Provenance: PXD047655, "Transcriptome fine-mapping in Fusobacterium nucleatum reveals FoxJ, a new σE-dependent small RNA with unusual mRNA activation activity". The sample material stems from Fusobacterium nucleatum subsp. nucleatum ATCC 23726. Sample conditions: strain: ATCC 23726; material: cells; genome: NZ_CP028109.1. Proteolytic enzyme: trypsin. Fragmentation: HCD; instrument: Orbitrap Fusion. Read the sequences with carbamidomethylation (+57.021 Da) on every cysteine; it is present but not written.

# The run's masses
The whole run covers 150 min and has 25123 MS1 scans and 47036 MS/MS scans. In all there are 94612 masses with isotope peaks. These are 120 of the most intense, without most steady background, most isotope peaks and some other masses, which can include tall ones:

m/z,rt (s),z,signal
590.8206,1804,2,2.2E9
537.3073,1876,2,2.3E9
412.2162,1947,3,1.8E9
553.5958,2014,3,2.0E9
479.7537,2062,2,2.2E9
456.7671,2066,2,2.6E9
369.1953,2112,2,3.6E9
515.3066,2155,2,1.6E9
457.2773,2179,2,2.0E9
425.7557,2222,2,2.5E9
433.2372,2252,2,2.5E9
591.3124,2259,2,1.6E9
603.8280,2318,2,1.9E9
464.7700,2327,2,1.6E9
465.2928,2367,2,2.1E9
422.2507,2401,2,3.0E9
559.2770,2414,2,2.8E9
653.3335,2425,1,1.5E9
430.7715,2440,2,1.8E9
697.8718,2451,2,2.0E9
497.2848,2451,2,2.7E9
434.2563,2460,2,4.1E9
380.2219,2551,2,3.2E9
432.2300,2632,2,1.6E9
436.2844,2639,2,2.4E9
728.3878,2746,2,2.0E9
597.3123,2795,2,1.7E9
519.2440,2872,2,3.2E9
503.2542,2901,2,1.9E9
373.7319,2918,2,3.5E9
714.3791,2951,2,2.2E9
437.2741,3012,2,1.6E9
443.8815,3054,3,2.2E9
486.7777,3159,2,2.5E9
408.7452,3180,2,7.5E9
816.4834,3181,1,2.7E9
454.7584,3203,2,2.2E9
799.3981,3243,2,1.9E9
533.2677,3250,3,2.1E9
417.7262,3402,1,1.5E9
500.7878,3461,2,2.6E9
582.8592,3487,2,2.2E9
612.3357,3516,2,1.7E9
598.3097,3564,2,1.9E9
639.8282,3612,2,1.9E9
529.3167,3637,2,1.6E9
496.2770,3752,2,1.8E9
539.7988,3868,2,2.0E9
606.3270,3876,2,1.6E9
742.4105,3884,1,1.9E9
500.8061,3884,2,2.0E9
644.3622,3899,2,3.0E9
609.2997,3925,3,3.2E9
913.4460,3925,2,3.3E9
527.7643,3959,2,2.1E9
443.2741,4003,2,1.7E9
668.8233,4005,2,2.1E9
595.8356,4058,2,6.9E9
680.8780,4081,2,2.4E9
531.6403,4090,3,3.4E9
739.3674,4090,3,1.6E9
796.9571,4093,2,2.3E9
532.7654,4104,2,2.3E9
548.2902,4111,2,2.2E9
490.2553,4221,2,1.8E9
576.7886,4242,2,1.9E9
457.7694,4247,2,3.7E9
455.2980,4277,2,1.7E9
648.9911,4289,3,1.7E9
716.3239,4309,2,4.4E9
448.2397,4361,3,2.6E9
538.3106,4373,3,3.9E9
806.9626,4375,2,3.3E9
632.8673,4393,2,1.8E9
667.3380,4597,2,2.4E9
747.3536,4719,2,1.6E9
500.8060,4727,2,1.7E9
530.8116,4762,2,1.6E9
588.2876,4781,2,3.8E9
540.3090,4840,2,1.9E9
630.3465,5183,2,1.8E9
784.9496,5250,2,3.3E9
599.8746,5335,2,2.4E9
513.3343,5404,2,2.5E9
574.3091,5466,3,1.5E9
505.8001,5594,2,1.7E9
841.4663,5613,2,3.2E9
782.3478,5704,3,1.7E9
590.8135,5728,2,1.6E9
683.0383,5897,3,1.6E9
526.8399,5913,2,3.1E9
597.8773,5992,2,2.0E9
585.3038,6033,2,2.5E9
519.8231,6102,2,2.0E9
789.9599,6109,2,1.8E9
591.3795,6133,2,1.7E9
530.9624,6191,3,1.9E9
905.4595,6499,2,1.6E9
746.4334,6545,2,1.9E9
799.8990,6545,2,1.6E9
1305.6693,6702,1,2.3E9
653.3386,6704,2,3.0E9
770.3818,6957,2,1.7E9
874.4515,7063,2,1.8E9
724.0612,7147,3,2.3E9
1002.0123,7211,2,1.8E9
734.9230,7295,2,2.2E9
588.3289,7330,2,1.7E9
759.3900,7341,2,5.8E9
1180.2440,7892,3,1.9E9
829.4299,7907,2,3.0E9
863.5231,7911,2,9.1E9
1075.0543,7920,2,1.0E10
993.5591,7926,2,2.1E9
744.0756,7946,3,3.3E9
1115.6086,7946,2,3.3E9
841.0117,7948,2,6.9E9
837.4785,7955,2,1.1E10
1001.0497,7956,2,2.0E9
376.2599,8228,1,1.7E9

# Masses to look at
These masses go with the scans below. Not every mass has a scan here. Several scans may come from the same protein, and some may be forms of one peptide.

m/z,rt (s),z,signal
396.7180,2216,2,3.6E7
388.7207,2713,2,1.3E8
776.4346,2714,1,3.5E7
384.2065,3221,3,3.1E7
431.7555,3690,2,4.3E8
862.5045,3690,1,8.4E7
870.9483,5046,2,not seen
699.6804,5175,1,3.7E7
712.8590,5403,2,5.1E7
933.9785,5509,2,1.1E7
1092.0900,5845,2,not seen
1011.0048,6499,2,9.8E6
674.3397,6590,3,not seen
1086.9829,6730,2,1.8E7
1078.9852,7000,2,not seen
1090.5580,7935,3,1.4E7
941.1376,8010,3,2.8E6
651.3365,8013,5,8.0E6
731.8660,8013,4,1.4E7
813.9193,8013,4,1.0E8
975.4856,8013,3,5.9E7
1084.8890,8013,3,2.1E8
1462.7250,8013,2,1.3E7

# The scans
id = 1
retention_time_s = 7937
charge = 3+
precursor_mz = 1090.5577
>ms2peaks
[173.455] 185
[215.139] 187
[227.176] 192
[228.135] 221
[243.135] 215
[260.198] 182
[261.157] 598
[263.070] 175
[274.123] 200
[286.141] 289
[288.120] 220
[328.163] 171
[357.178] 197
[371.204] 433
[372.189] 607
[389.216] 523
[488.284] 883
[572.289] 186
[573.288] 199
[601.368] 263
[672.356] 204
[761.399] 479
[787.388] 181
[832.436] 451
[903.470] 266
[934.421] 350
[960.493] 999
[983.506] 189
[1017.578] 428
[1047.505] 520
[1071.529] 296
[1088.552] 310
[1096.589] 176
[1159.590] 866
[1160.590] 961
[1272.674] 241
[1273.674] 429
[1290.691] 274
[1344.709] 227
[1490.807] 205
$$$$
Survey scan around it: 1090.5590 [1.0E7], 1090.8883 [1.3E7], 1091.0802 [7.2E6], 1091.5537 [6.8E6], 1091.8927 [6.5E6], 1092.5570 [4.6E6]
Annotated peaks: y2+ +NK (261.157) | y3+ +Q (389.216) | y4+ +V (488.284) | y5+ +I (601.368) | y6+ +C (761.399) | y7+ +A (832.436) | y8+ +A (903.470) | y9+ +G (960.493) | y10+ +Q (1088.552) | y11+ +A (1159.590) | y12+ +I (1272.674) | b5+ (573.288) | b6+ +V (672.356) | b7+ +D (787.388) | b8+ +M[Oxidation] (934.421) | b9+ +I (1047.505) | b10+ +I (1160.590) | b11+ +L (1273.674) | b12+ +A (1344.709) | y3-H2O+ (371.204) | y3-NH3+ (372.189) | y10-NH3+ (1071.529) | b9-CH4SO+ (983.506) | b10-CH4SO+ (1096.589) | b10-NH3++ (572.289) | internal II (227.176) | internal VQ (228.135) | internal DM[Oxidation] (263.070) | internal CI (274.123) | internal TAD (288.120) | internal AQGA (328.163)
Candidates, best first:
1. ISKEDVDM[Oxidation]IILATTTADYIAQGAACIVQNK isolated at M+1 | high, 99%
Source protein: Beta-ketoacyl-[acyl-carrier-protein] synthase III (fabH, Q8RGX7)

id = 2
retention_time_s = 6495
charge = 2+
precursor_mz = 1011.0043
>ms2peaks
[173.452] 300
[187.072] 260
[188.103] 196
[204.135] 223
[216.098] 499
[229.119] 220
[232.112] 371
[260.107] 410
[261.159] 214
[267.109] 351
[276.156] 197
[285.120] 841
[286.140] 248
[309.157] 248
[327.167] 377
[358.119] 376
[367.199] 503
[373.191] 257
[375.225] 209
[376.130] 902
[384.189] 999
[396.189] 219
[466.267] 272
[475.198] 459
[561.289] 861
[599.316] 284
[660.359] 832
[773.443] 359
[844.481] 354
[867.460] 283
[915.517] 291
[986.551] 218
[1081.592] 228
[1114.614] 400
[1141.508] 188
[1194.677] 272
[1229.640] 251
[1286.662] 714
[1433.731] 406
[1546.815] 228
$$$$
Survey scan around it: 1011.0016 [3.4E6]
Annotated peaks: y2+ +EK (276.156) | y3+ +V (375.225) | y5+ +GE (561.289) | y6+ +V (660.359) | y7+ +I (773.443) | y8+ +A (844.481) | y9+ +A (915.517) | y10+ +A (986.551) | y12+ +GA (1114.614) | y13+ +D (1229.640) | y14+ +G (1286.662) | y15+ +F (1433.731) | y16+ +L (1546.815) | b2+ +NT (216.098) | b3+ +C (376.130) | b4+ +V (475.198) | b3-H2O+ (358.119) | a2+ (188.103) | internal EV (229.119) | internal CV-CO (232.112) | internal CV (260.107) | internal LF (261.159) | internal VGE (286.140) | internal CVL (373.191)
Candidates, best first:
1. NTCVLFGDGAAAAIVGEVEK | high, 99%
Source protein: a variant or close relative of Beta-ketoacyl-[acyl-carrier-protein] synthase III (fabH, Q8RGX7)
Probable second peptide in the scan: DAEPTQSVLTITSNVVYGK, charge 2, m/z 1011.52; its peaks: b2+ (187.072) | y2+ (204.135) | y3+ (367.199) | y4+ (466.267) | y8+ (867.460) | y10+ (1081.592) | y11+ (1194.677)

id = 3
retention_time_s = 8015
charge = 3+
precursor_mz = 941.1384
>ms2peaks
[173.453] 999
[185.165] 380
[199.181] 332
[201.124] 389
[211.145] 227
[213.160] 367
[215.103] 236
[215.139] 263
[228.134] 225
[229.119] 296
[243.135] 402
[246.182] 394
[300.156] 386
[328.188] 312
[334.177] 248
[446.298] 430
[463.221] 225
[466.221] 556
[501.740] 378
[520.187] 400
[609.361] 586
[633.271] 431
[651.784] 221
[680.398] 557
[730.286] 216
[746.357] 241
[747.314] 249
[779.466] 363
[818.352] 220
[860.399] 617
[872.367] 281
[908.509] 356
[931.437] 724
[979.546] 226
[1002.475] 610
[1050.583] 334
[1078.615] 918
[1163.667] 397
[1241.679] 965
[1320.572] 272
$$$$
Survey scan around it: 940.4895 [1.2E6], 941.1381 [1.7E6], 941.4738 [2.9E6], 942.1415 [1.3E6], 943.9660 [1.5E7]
Annotated peaks: y2+ +VK (246.182) | y4+ +SL (446.298) | y5+ +Y (609.361) | y6+ +A (680.398) | y7+ +V (779.466) | y8+ +E (908.509) | y10+ +GL (1078.615) | y11+ +Y (1241.679) | b2+ +IP (211.145) | b5+ +CFD (633.271) | b6+ +L (746.357) | b7+ +N (860.399) | b8+ +A (931.437) | b9+ +A (1002.475) | b12+ +CTG (1320.572) | y4-NH3++ (215.139) | internal LV-CO (185.165) | internal SL (201.124) | internal LV (213.160) | internal LN (228.134) | internal DL (229.119) | internal LE (243.135) | internal GLE (300.156) | internal IYG (334.177) | internal YGLE (463.221) | internal PCFD (520.187) | internal PCFDLN (747.314)
Candidates, best first:
1. IPCFDLNAACTGFIYGLEVAYSLVK | high, 98%
Source protein: Beta-ketoacyl-[acyl-carrier-protein] synthase III (fabH, Q8RGX7)

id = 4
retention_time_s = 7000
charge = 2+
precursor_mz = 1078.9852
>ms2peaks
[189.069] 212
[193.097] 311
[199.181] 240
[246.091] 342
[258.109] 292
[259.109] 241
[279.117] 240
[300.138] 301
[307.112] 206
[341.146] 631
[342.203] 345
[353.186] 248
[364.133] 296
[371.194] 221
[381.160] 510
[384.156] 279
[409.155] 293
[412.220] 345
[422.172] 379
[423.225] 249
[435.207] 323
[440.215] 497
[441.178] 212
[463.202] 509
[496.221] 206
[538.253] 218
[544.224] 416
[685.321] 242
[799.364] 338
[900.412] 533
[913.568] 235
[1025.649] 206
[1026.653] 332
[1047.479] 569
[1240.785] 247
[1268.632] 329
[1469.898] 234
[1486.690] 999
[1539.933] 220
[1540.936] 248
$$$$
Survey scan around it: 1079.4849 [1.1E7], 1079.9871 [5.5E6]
Annotated peaks: y3+ +FEK (423.225) | y4+ +D (538.253) | y5+ +F (685.321) | y6+ +N (799.364) | y7+ +T (900.412) | y8+ +F (1047.479) | y12+ (1486.690) | b2+ +GM (189.069) | b3+ +G (246.091) | b4+ +Y (409.155) | a4+ (381.160) | internal PEN (341.146) | internal GYY (384.156) | internal VPEN (440.215)
Candidates, best first:
1. GMGYYVPENVFTNFDFEK | high, 99%
Source protein: Beta-ketoacyl-[acyl-carrier-protein] synthase III (fabH, Q8RGX7)

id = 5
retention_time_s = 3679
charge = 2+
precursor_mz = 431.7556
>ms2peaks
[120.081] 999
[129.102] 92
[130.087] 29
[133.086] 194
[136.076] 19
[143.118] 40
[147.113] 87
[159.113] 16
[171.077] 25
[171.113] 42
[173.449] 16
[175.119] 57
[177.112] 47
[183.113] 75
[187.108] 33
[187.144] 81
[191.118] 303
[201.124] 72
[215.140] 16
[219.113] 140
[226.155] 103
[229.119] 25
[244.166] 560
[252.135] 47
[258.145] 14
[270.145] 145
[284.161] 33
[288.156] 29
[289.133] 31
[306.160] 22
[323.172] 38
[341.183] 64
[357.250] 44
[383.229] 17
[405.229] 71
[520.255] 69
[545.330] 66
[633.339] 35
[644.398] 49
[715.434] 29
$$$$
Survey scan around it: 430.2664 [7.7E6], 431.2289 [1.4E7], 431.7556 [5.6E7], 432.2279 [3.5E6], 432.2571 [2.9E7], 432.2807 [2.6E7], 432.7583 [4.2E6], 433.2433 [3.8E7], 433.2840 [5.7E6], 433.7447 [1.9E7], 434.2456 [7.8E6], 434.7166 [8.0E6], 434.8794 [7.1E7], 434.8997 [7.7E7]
Annotated peaks: y1+ +K (147.113) | y2+ +P (244.166) | y3+ +L (357.250) | y5+ +ST (545.330) | y6+ +V (644.398) | y7+ +A (715.434) | b2+ +FA (219.113) | y1-H2O+ (129.102) | y1-NH3+ (130.087) | y2-H2O+ (226.155) | a2+ (191.118) | internal AV-CO (143.118) | internal VS-CO (159.113) | internal AV (171.113) | internal VS (187.108) | internal TL-CO (187.144) | internal TL (215.140) | internal AVS (258.145) | internal VST-H2O (270.145) | internal VST (288.156) | imm(F) (120.081)
Candidates, best first:
1. FAVSTLPK | high, 99%
Source protein: Beta-ketoacyl-[acyl-carrier-protein] synthase III (fabH, Q8RGX7)

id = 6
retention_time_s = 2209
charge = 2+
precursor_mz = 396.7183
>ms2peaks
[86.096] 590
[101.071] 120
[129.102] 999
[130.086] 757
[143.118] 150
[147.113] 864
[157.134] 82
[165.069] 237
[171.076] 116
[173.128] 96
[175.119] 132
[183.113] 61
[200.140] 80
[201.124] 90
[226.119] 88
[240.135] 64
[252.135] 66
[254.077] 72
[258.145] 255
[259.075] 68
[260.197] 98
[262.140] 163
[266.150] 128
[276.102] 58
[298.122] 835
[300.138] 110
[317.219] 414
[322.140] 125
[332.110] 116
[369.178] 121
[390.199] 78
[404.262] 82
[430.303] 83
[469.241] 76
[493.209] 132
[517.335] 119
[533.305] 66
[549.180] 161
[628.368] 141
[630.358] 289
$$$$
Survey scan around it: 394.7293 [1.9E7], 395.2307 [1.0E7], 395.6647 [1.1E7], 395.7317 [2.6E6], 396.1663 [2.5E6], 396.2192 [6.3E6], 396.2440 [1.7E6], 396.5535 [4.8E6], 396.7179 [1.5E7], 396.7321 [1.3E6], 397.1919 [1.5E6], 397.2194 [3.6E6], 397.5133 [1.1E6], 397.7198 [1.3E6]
Annotated peaks: y1+ +K (147.113) | y2+ +I (260.197) | y3+ +G (317.219) | y4+ +I (430.303) | y5+ +S (517.335) | b2+ +M[Oxidation]Q (276.102) | y1-H2O+ (129.102) | y1-NH3+ (130.086) | y6-NH3+ (628.368) | b2-NH3+ (259.075) | b5-CH4SO+ (469.241) | internal SIG-H2O (240.135) | internal SIG (258.145) | imm(L/I) (86.096) | imm(Q) (101.071)
Candidates, best first:
1. M[Oxidation]QSIGIK | high, 99%
Source protein: Beta-ketoacyl-[acyl-carrier-protein] synthase III (fabH, Q8RGX7)

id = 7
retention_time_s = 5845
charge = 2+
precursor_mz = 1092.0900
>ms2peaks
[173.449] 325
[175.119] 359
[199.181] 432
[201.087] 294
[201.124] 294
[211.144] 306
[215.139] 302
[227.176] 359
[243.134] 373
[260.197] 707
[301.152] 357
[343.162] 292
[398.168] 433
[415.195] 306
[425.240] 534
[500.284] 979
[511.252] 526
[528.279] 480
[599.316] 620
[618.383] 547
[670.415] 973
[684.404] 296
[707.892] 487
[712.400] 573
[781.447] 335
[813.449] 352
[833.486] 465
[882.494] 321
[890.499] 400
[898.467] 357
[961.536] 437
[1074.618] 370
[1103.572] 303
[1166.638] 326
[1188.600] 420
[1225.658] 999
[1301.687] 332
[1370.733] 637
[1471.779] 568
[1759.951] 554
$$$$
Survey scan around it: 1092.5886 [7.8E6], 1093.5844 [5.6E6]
Annotated peaks: y2+ +IK (260.197) | y6+ (618.383) | y7+ +Y (781.447) | y8+ +T (882.494) | y12+ (1166.638) | y14+ +GF (1370.733) | y15+ +T (1471.779) | b3+ +KGD (301.152) | b4+ +N (415.195) | b5+ +I (528.279) | b6+ +A (599.316) | b7+ +L (712.400) | b8+ +T (813.449) | b13+ (1188.600) | b14+ +L (1301.687) | b4-NH3+ (398.168) | b5-NH3+ (511.252) | a5+ (500.284) | a7+ (684.404) | internal II-CO (199.181) | internal LT (215.139) | internal II (227.176) | internal DNI (343.162)
Candidates, best first:
1. KGDNIALTGFGGGLTYGSTIIK | high, 99%
Source protein: Beta-ketoacyl-[acyl-carrier-protein] synthase III (fabH, Q8RGX7)

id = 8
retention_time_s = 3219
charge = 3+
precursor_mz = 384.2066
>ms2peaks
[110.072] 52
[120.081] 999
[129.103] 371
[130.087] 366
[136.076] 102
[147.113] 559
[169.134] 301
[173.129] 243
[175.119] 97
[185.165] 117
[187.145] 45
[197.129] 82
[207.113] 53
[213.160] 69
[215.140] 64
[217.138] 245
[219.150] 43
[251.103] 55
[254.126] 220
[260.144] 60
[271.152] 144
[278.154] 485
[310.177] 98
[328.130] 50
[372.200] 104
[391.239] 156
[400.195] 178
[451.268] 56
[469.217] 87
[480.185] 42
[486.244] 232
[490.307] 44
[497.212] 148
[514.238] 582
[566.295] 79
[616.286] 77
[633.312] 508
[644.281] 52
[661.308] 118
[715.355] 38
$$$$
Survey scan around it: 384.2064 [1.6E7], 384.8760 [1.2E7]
Annotated peaks: y1+ +K (147.113) | y2+ +M (278.154) | y3+ +I (391.239) | y4+ +V (490.307) | b2+ +NR (271.152) | b3+ +E (400.195) | b4+ +N (514.238) | b5+ +F (661.308) | y1-H2O+ (129.103) | y1-NH3+ (130.087) | y2-H2O+ (260.144) | b2-NH3+ (254.126) | b4-NH3+ (497.212) | b5-NH3+ (644.281) | a3+ (372.200) | a4+ (486.244) | a5+ (633.312) | internal VI-CO (185.165) | internal VI (213.160) | imm(F) (120.081)
Candidates, best first:
1. NRENFVIMK | high, 99%
Source protein: Beta-ketoacyl-[acyl-carrier-protein] synthase III (fabH, Q8RGX7)

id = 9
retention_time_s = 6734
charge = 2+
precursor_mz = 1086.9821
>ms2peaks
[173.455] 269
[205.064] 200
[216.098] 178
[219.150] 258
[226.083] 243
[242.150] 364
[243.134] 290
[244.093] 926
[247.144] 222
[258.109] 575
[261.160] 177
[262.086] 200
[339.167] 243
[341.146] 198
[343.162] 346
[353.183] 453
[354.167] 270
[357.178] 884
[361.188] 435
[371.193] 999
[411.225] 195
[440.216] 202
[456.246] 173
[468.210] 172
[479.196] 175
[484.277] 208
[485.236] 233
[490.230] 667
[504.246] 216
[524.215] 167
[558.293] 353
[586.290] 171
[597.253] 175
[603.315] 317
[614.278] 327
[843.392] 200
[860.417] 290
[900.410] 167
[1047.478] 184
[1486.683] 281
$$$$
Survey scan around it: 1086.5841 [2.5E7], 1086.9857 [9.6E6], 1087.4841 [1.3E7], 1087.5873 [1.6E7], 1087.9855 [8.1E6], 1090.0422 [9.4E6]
Relative to scan 4, this peptide measures about 15.99 Da heavier. Shared peaks include that scan's y7+, y8+ and y12+. Shifted by that mass: that scan's b2+ to 205.064, b3+ to 262.086.
Annotated peaks: y7+ (900.410) | y8+ +F (1047.478) | y12+ (1486.683) | b2+ +GM[Oxidation] (205.064) | b3+ +G (262.086) | b5-CH4SO+ (524.215)
Candidates, best first:
1. GM[Oxidation]GYYVPENVFTNFDFEK | fairly high, 90%
Source protein: Beta-ketoacyl-[acyl-carrier-protein] synthase III (fabH, Q8RGX7)

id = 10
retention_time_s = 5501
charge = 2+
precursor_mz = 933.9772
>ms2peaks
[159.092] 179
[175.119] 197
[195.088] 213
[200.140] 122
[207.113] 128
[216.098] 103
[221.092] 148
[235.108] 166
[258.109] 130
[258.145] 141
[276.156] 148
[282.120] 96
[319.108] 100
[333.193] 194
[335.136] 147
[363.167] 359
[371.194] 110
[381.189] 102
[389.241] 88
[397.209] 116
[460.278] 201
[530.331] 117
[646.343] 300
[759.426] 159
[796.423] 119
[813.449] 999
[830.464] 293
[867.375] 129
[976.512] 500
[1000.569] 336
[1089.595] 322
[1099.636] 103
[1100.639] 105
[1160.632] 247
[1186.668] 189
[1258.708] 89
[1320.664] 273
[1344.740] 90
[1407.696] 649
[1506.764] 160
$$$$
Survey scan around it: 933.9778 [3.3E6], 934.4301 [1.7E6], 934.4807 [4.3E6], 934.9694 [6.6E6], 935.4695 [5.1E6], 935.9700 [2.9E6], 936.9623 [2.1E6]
Annotated peaks: y2+ +EK (276.156) | y3+ +I (389.241) | y4+ +A (460.278) | y6+ +GE (646.343) | y7+ +L (759.426) | y8+ +A (830.464) | y10+ +GI (1000.569) | y11+ +V (1099.636) | y12+ +S (1186.668) | y14+ +SA (1344.740) | b2+ +YG (221.092) | b3+ +N (335.136) | y2-H2O+ (258.145) | internal NT (216.098) | internal GEA (258.109) | internal ALGE (371.194) | y11+ 13C (1100.639)
Candidates, best first:
1. YGNTSSASVGIALGEAIEK | medium, 70%
2. YGNTSSASVGIALGEALEK | very low, 25%
Source protein: Beta-ketoacyl-[acyl-carrier-protein] synthase III (fabH, Q8RGX7)
Probable second peptide in the scan: YAQVSCALYPGELIER, charge 2, m/z 934.96; its peaks: y1+ (175.119) | b2+ (235.108) | b3+ (363.167) | y4+ (530.331) | y7+ (813.449) | y8+ (976.512) | y9+ (1089.595) | y10+ (1160.632) | y11+ (1320.664) | y12+ (1407.696) | y13+ (1506.764)

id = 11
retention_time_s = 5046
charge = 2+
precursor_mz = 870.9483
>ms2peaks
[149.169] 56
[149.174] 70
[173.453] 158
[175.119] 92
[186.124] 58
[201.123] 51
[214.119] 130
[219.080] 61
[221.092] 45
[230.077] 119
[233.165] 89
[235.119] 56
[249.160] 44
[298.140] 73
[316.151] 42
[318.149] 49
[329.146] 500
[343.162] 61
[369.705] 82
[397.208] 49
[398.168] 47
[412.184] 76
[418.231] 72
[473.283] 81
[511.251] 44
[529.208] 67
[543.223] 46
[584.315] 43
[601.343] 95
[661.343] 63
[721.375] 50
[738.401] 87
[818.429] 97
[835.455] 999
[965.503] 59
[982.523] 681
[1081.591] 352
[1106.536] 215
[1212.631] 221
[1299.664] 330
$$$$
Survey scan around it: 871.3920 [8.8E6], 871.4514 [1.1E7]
Annotated peaks: y1+ +R (175.119) | y4+ +ANL (473.283) | y5+ +Q (601.343) | y6+ +H (738.401) | y7+ +P (835.455) | y7++ (418.231) | y8+ +F (982.523) | y9+ +V (1081.591) | y10+ +M (1212.631) | y11+ +S (1299.664) | b2+ +VN (214.119) | b3+ +D (329.146) | y5-NH3+ (584.315) | y6-NH3+ (721.375) | y7-NH3+ (818.429) | y8-NH3+ (965.503) | b5-H2O+ (511.251) | a2+ (186.124) | internal LS (201.123) | internal SM (219.080) | internal ND (230.077) | internal PH (235.119) | internal DLS-H2O (298.140) | internal DLS (316.151) | internal SMV (318.149) | internal NDL (343.162) | internal PHQANL (661.343)
Candidates, best first:
1. VNDLSMVFPHQANLR | high, 99%
Source protein: Beta-ketoacyl-[acyl-carrier-protein] synthase III (fabH, Q8RGX7)

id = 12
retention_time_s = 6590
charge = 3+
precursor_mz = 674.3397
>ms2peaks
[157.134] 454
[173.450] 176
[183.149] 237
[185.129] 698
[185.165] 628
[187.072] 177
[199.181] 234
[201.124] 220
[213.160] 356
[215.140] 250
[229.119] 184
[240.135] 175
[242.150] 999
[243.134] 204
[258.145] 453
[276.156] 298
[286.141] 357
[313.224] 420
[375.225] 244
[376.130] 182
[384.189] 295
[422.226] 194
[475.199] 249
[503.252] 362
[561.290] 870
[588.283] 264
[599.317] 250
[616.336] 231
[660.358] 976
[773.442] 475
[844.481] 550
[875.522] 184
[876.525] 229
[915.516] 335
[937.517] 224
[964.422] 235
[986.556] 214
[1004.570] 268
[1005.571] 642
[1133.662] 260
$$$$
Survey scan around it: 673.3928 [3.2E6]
The same neutral mass as scan 2, in a different charge state, but 2 min later. Shared peaks include that scan's y2+, y3+, y5+, y6+, y7+, y8+, y9+ and y10+.
Annotated peaks: y2+ +EK (276.156) | y3+ +V (375.225) | y5+ +GE (561.290) | y6+ +V (660.358) | y7+ +I (773.442) | y8+ +A (844.481) | y9+ +A (915.516) | y10+ +A (986.556) | b3+ +NTC (376.130) | b4+ +V (475.199) | b5+ +L (588.283) | b9+ (964.422) | y2-H2O+ (258.145) | internal VGE (286.141)
Candidates, best first:
1. NTCVLFGDGAAAAIVGEVEK | high, 99%
Source protein: a variant or close relative of Beta-ketoacyl-[acyl-carrier-protein] synthase III (fabH, Q8RGX7)

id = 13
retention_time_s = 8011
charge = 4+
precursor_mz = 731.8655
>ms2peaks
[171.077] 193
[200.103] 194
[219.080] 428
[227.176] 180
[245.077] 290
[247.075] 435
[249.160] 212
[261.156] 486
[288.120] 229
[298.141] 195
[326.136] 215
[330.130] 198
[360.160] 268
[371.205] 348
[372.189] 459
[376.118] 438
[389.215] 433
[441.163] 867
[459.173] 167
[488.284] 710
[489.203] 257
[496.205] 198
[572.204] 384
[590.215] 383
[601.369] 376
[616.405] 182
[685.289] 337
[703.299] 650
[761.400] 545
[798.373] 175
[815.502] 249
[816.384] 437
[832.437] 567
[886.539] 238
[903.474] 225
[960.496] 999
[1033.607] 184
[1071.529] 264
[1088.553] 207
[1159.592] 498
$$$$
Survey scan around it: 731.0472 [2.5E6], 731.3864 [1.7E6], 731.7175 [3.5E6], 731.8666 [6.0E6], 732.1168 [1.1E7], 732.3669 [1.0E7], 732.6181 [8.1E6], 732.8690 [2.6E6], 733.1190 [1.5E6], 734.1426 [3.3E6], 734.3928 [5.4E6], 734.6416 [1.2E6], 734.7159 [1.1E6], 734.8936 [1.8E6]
Annotated peaks: y2+ +NK (261.156) | y3+ +Q (389.215) | y4+ +V (488.284) | y5+ +I (601.369) | y6+ +C (761.400) | y7+ +A (832.437) | y8+ +A (903.474) | y9+ +G (960.496) | y10+ +Q (1088.553) | y11+ +A (1159.592) | b2+ +ED (245.077) | b4+ +VD (459.173) | b5+ +M (590.215) | b6+ +I (703.299) | b7+ +I (816.384) | y3-H2O+ (371.205) | y3-NH3+ (372.189) | y10-NH3+ (1071.529) | b3-H2O+ (326.136) | b4-H2O+ (441.163) | b5-H2O+ (572.204) | b6-H2O+ (685.289) | b7-H2O+ (798.373) | internal AQ (200.103) | internal II (227.176) | internal TAD (288.120) | internal DVD (330.130) | internal DMI (360.160)
Candidates, best first:
1. EDVDMIILATTTADYIAQGAACIVQNK | high, 99%
Source protein: Beta-ketoacyl-[acyl-carrier-protein] synthase III (fabH, Q8RGX7)
Probable second peptide in the scan: DMELIELNEAFAAQSLGVIK, charge 3, m/z 731.05; its peaks: b2+ (247.075) | b3+ (376.118) | b4+ (489.203) | y6+ (616.405) | y8+ (815.502) | y9+ (886.539) | y10+ (1033.607)

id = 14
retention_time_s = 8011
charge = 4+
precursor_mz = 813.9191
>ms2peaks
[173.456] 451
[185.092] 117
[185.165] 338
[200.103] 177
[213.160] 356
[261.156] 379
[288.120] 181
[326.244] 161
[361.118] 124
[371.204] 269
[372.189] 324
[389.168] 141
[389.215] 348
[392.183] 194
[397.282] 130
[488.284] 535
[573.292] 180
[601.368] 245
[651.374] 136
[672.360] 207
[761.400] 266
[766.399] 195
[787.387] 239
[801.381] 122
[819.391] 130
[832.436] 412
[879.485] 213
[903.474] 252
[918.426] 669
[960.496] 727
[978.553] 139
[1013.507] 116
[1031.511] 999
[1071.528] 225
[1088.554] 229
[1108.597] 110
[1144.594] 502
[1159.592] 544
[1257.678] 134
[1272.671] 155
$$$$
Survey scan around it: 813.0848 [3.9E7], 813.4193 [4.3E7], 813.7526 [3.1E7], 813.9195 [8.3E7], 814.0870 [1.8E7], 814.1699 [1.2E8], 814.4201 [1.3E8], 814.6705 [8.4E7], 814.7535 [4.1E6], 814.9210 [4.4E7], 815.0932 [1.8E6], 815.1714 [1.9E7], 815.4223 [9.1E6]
Relative to scan 13, this peptide measures about 328.21 Da heavier. Recurring here: that scan's y4+, y5+, y6+, y7+, y8+, y9+, y10+ and y11+. Moved by the same mass: scan 13's b2+ to 573.292 (b5+ here), b4+ to 787.387 (b7+ here), b5+ to 918.426 (b8+ here), b6+ to 1031.511 (b9+ here), b7+ to 1144.594 (b10+ here).
Annotated peaks: y2+ +NK (261.156) | y3+ +Q (389.215) | y4+ +V (488.284) | y5+ +I (601.368) | y6+ +C (761.400) | y7+ +A (832.436) | y8+ +A (903.474) | y9+ +G (960.496) | y10+ +Q (1088.554) | y11+ +A (1159.592) | y12+ +I (1272.671) | b5+ (573.292) | b6+ +V (672.360) | b7+ +D (787.387) | b8+ +M (918.426) | b9+ +I (1031.511) | b10+ +I (1144.594) | b11+ +L (1257.678) | y3-H2O+ (371.204) | y3-NH3+ (372.189) | y10-NH3+ (1071.528) | b9-H2O+ (1013.507) | internal IV-CO (185.165) | internal AQ (200.103) | internal IV (213.160) | internal TAD (288.120) | internal TTAD (389.168) | internal DYI (392.183)
Candidates, best first:
1. ISKEDVDMIILATTTADYIAQGAACIVQNK | high, 99%
Source protein: Beta-ketoacyl-[acyl-carrier-protein] synthase III (fabH, Q8RGX7)

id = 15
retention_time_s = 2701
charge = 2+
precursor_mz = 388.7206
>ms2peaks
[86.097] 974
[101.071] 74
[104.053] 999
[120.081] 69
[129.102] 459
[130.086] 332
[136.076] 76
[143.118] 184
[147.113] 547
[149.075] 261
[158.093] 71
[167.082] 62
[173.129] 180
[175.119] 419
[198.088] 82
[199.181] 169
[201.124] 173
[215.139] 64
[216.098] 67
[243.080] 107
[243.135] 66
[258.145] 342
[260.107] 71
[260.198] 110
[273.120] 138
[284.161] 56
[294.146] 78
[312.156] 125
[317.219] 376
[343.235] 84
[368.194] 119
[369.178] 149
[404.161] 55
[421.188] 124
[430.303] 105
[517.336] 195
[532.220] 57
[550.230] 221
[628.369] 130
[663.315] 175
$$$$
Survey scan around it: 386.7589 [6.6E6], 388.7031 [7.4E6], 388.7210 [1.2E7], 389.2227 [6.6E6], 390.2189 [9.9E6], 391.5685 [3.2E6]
Against scan 6, the neutral mass is about 16.00 Da lighter. Shared peaks include that scan's y1+, y2+, y3+, y4+ and y5+. Shifted by that mass: scan 6's b2+ to 260.107.
Annotated peaks: y1+ +K (147.113) | y2+ +I (260.198) | y3+ +G (317.219) | y4+ +I (430.303) | y5+ +S (517.336) | b2+ +MQ (260.107) | y1-H2O+ (129.102) | y1-NH3+ (130.086) | y6-NH3+ (628.369) | b2-NH3+ (243.080) | internal SI-CO (173.129) | internal QS-H2O (198.088) | internal SI (201.124) | internal QS (216.098) | internal SIG (258.145) | imm(L/I) (86.097) | imm(Q) (101.071) | imm(M) (104.053)
Candidates, best first:
1. MQSIGIK | high, 99%
Source protein: Beta-ketoacyl-[acyl-carrier-protein] synthase III (fabH, Q8RGX7)

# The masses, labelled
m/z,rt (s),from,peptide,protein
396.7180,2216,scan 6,M[Oxidation]QSIGIK,fabH
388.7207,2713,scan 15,MQSIGIK,fabH
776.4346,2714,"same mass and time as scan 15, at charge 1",MQSIGIK,fabH
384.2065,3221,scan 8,NRENFVIMK,fabH
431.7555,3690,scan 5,FAVSTLPK,fabH
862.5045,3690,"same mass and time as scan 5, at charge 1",FAVSTLPK,fabH
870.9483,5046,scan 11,VNDLSMVFPHQANLR,fabH
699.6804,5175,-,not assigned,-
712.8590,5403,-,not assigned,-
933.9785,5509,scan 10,YGNTSSASVGIALGEAIEK (I or L uncertain),fabH
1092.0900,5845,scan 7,KGDNIALTGFGGGLTYGSTIIK,fabH
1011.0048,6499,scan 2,NTCVLFGDGAAAAIVGEVEK,a variant or close relative of fabH
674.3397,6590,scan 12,NTCVLFGDGAAAAIVGEVEK,a variant or close relative of fabH
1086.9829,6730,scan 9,GM[Oxidation]GYYVPENVFTNFDFEK,fabH
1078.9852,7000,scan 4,GMGYYVPENVFTNFDFEK,fabH
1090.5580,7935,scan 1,ISKEDVDM[Oxidation]IILATTTADYIAQGAACIVQNK isolated at M+1,fabH
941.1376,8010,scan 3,IPCFDLNAACTGFIYGLEVAYSLVK,fabH
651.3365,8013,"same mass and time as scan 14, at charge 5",ISKEDVDMIILATTTADYIAQGAACIVQNK,fabH
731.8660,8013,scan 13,EDVDMIILATTTADYIAQGAACIVQNK,fabH
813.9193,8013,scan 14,ISKEDVDMIILATTTADYIAQGAACIVQNK,fabH
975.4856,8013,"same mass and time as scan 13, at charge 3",EDVDMIILATTTADYIAQGAACIVQNK,fabH
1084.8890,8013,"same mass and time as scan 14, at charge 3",ISKEDVDMIILATTTADYIAQGAACIVQNK,fabH
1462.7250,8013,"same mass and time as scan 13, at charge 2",EDVDMIILATTTADYIAQGAACIVQNK,fabH

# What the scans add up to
- Scans 1, 2, 3, 4, 5, 6, 7, 8, 9, 10, 11, 12, 13, 14 and 15: 11 peptides of Beta-ketoacyl-[acyl-carrier-protein] synthase III (fabH, Q8RGX7) or of its close relatives.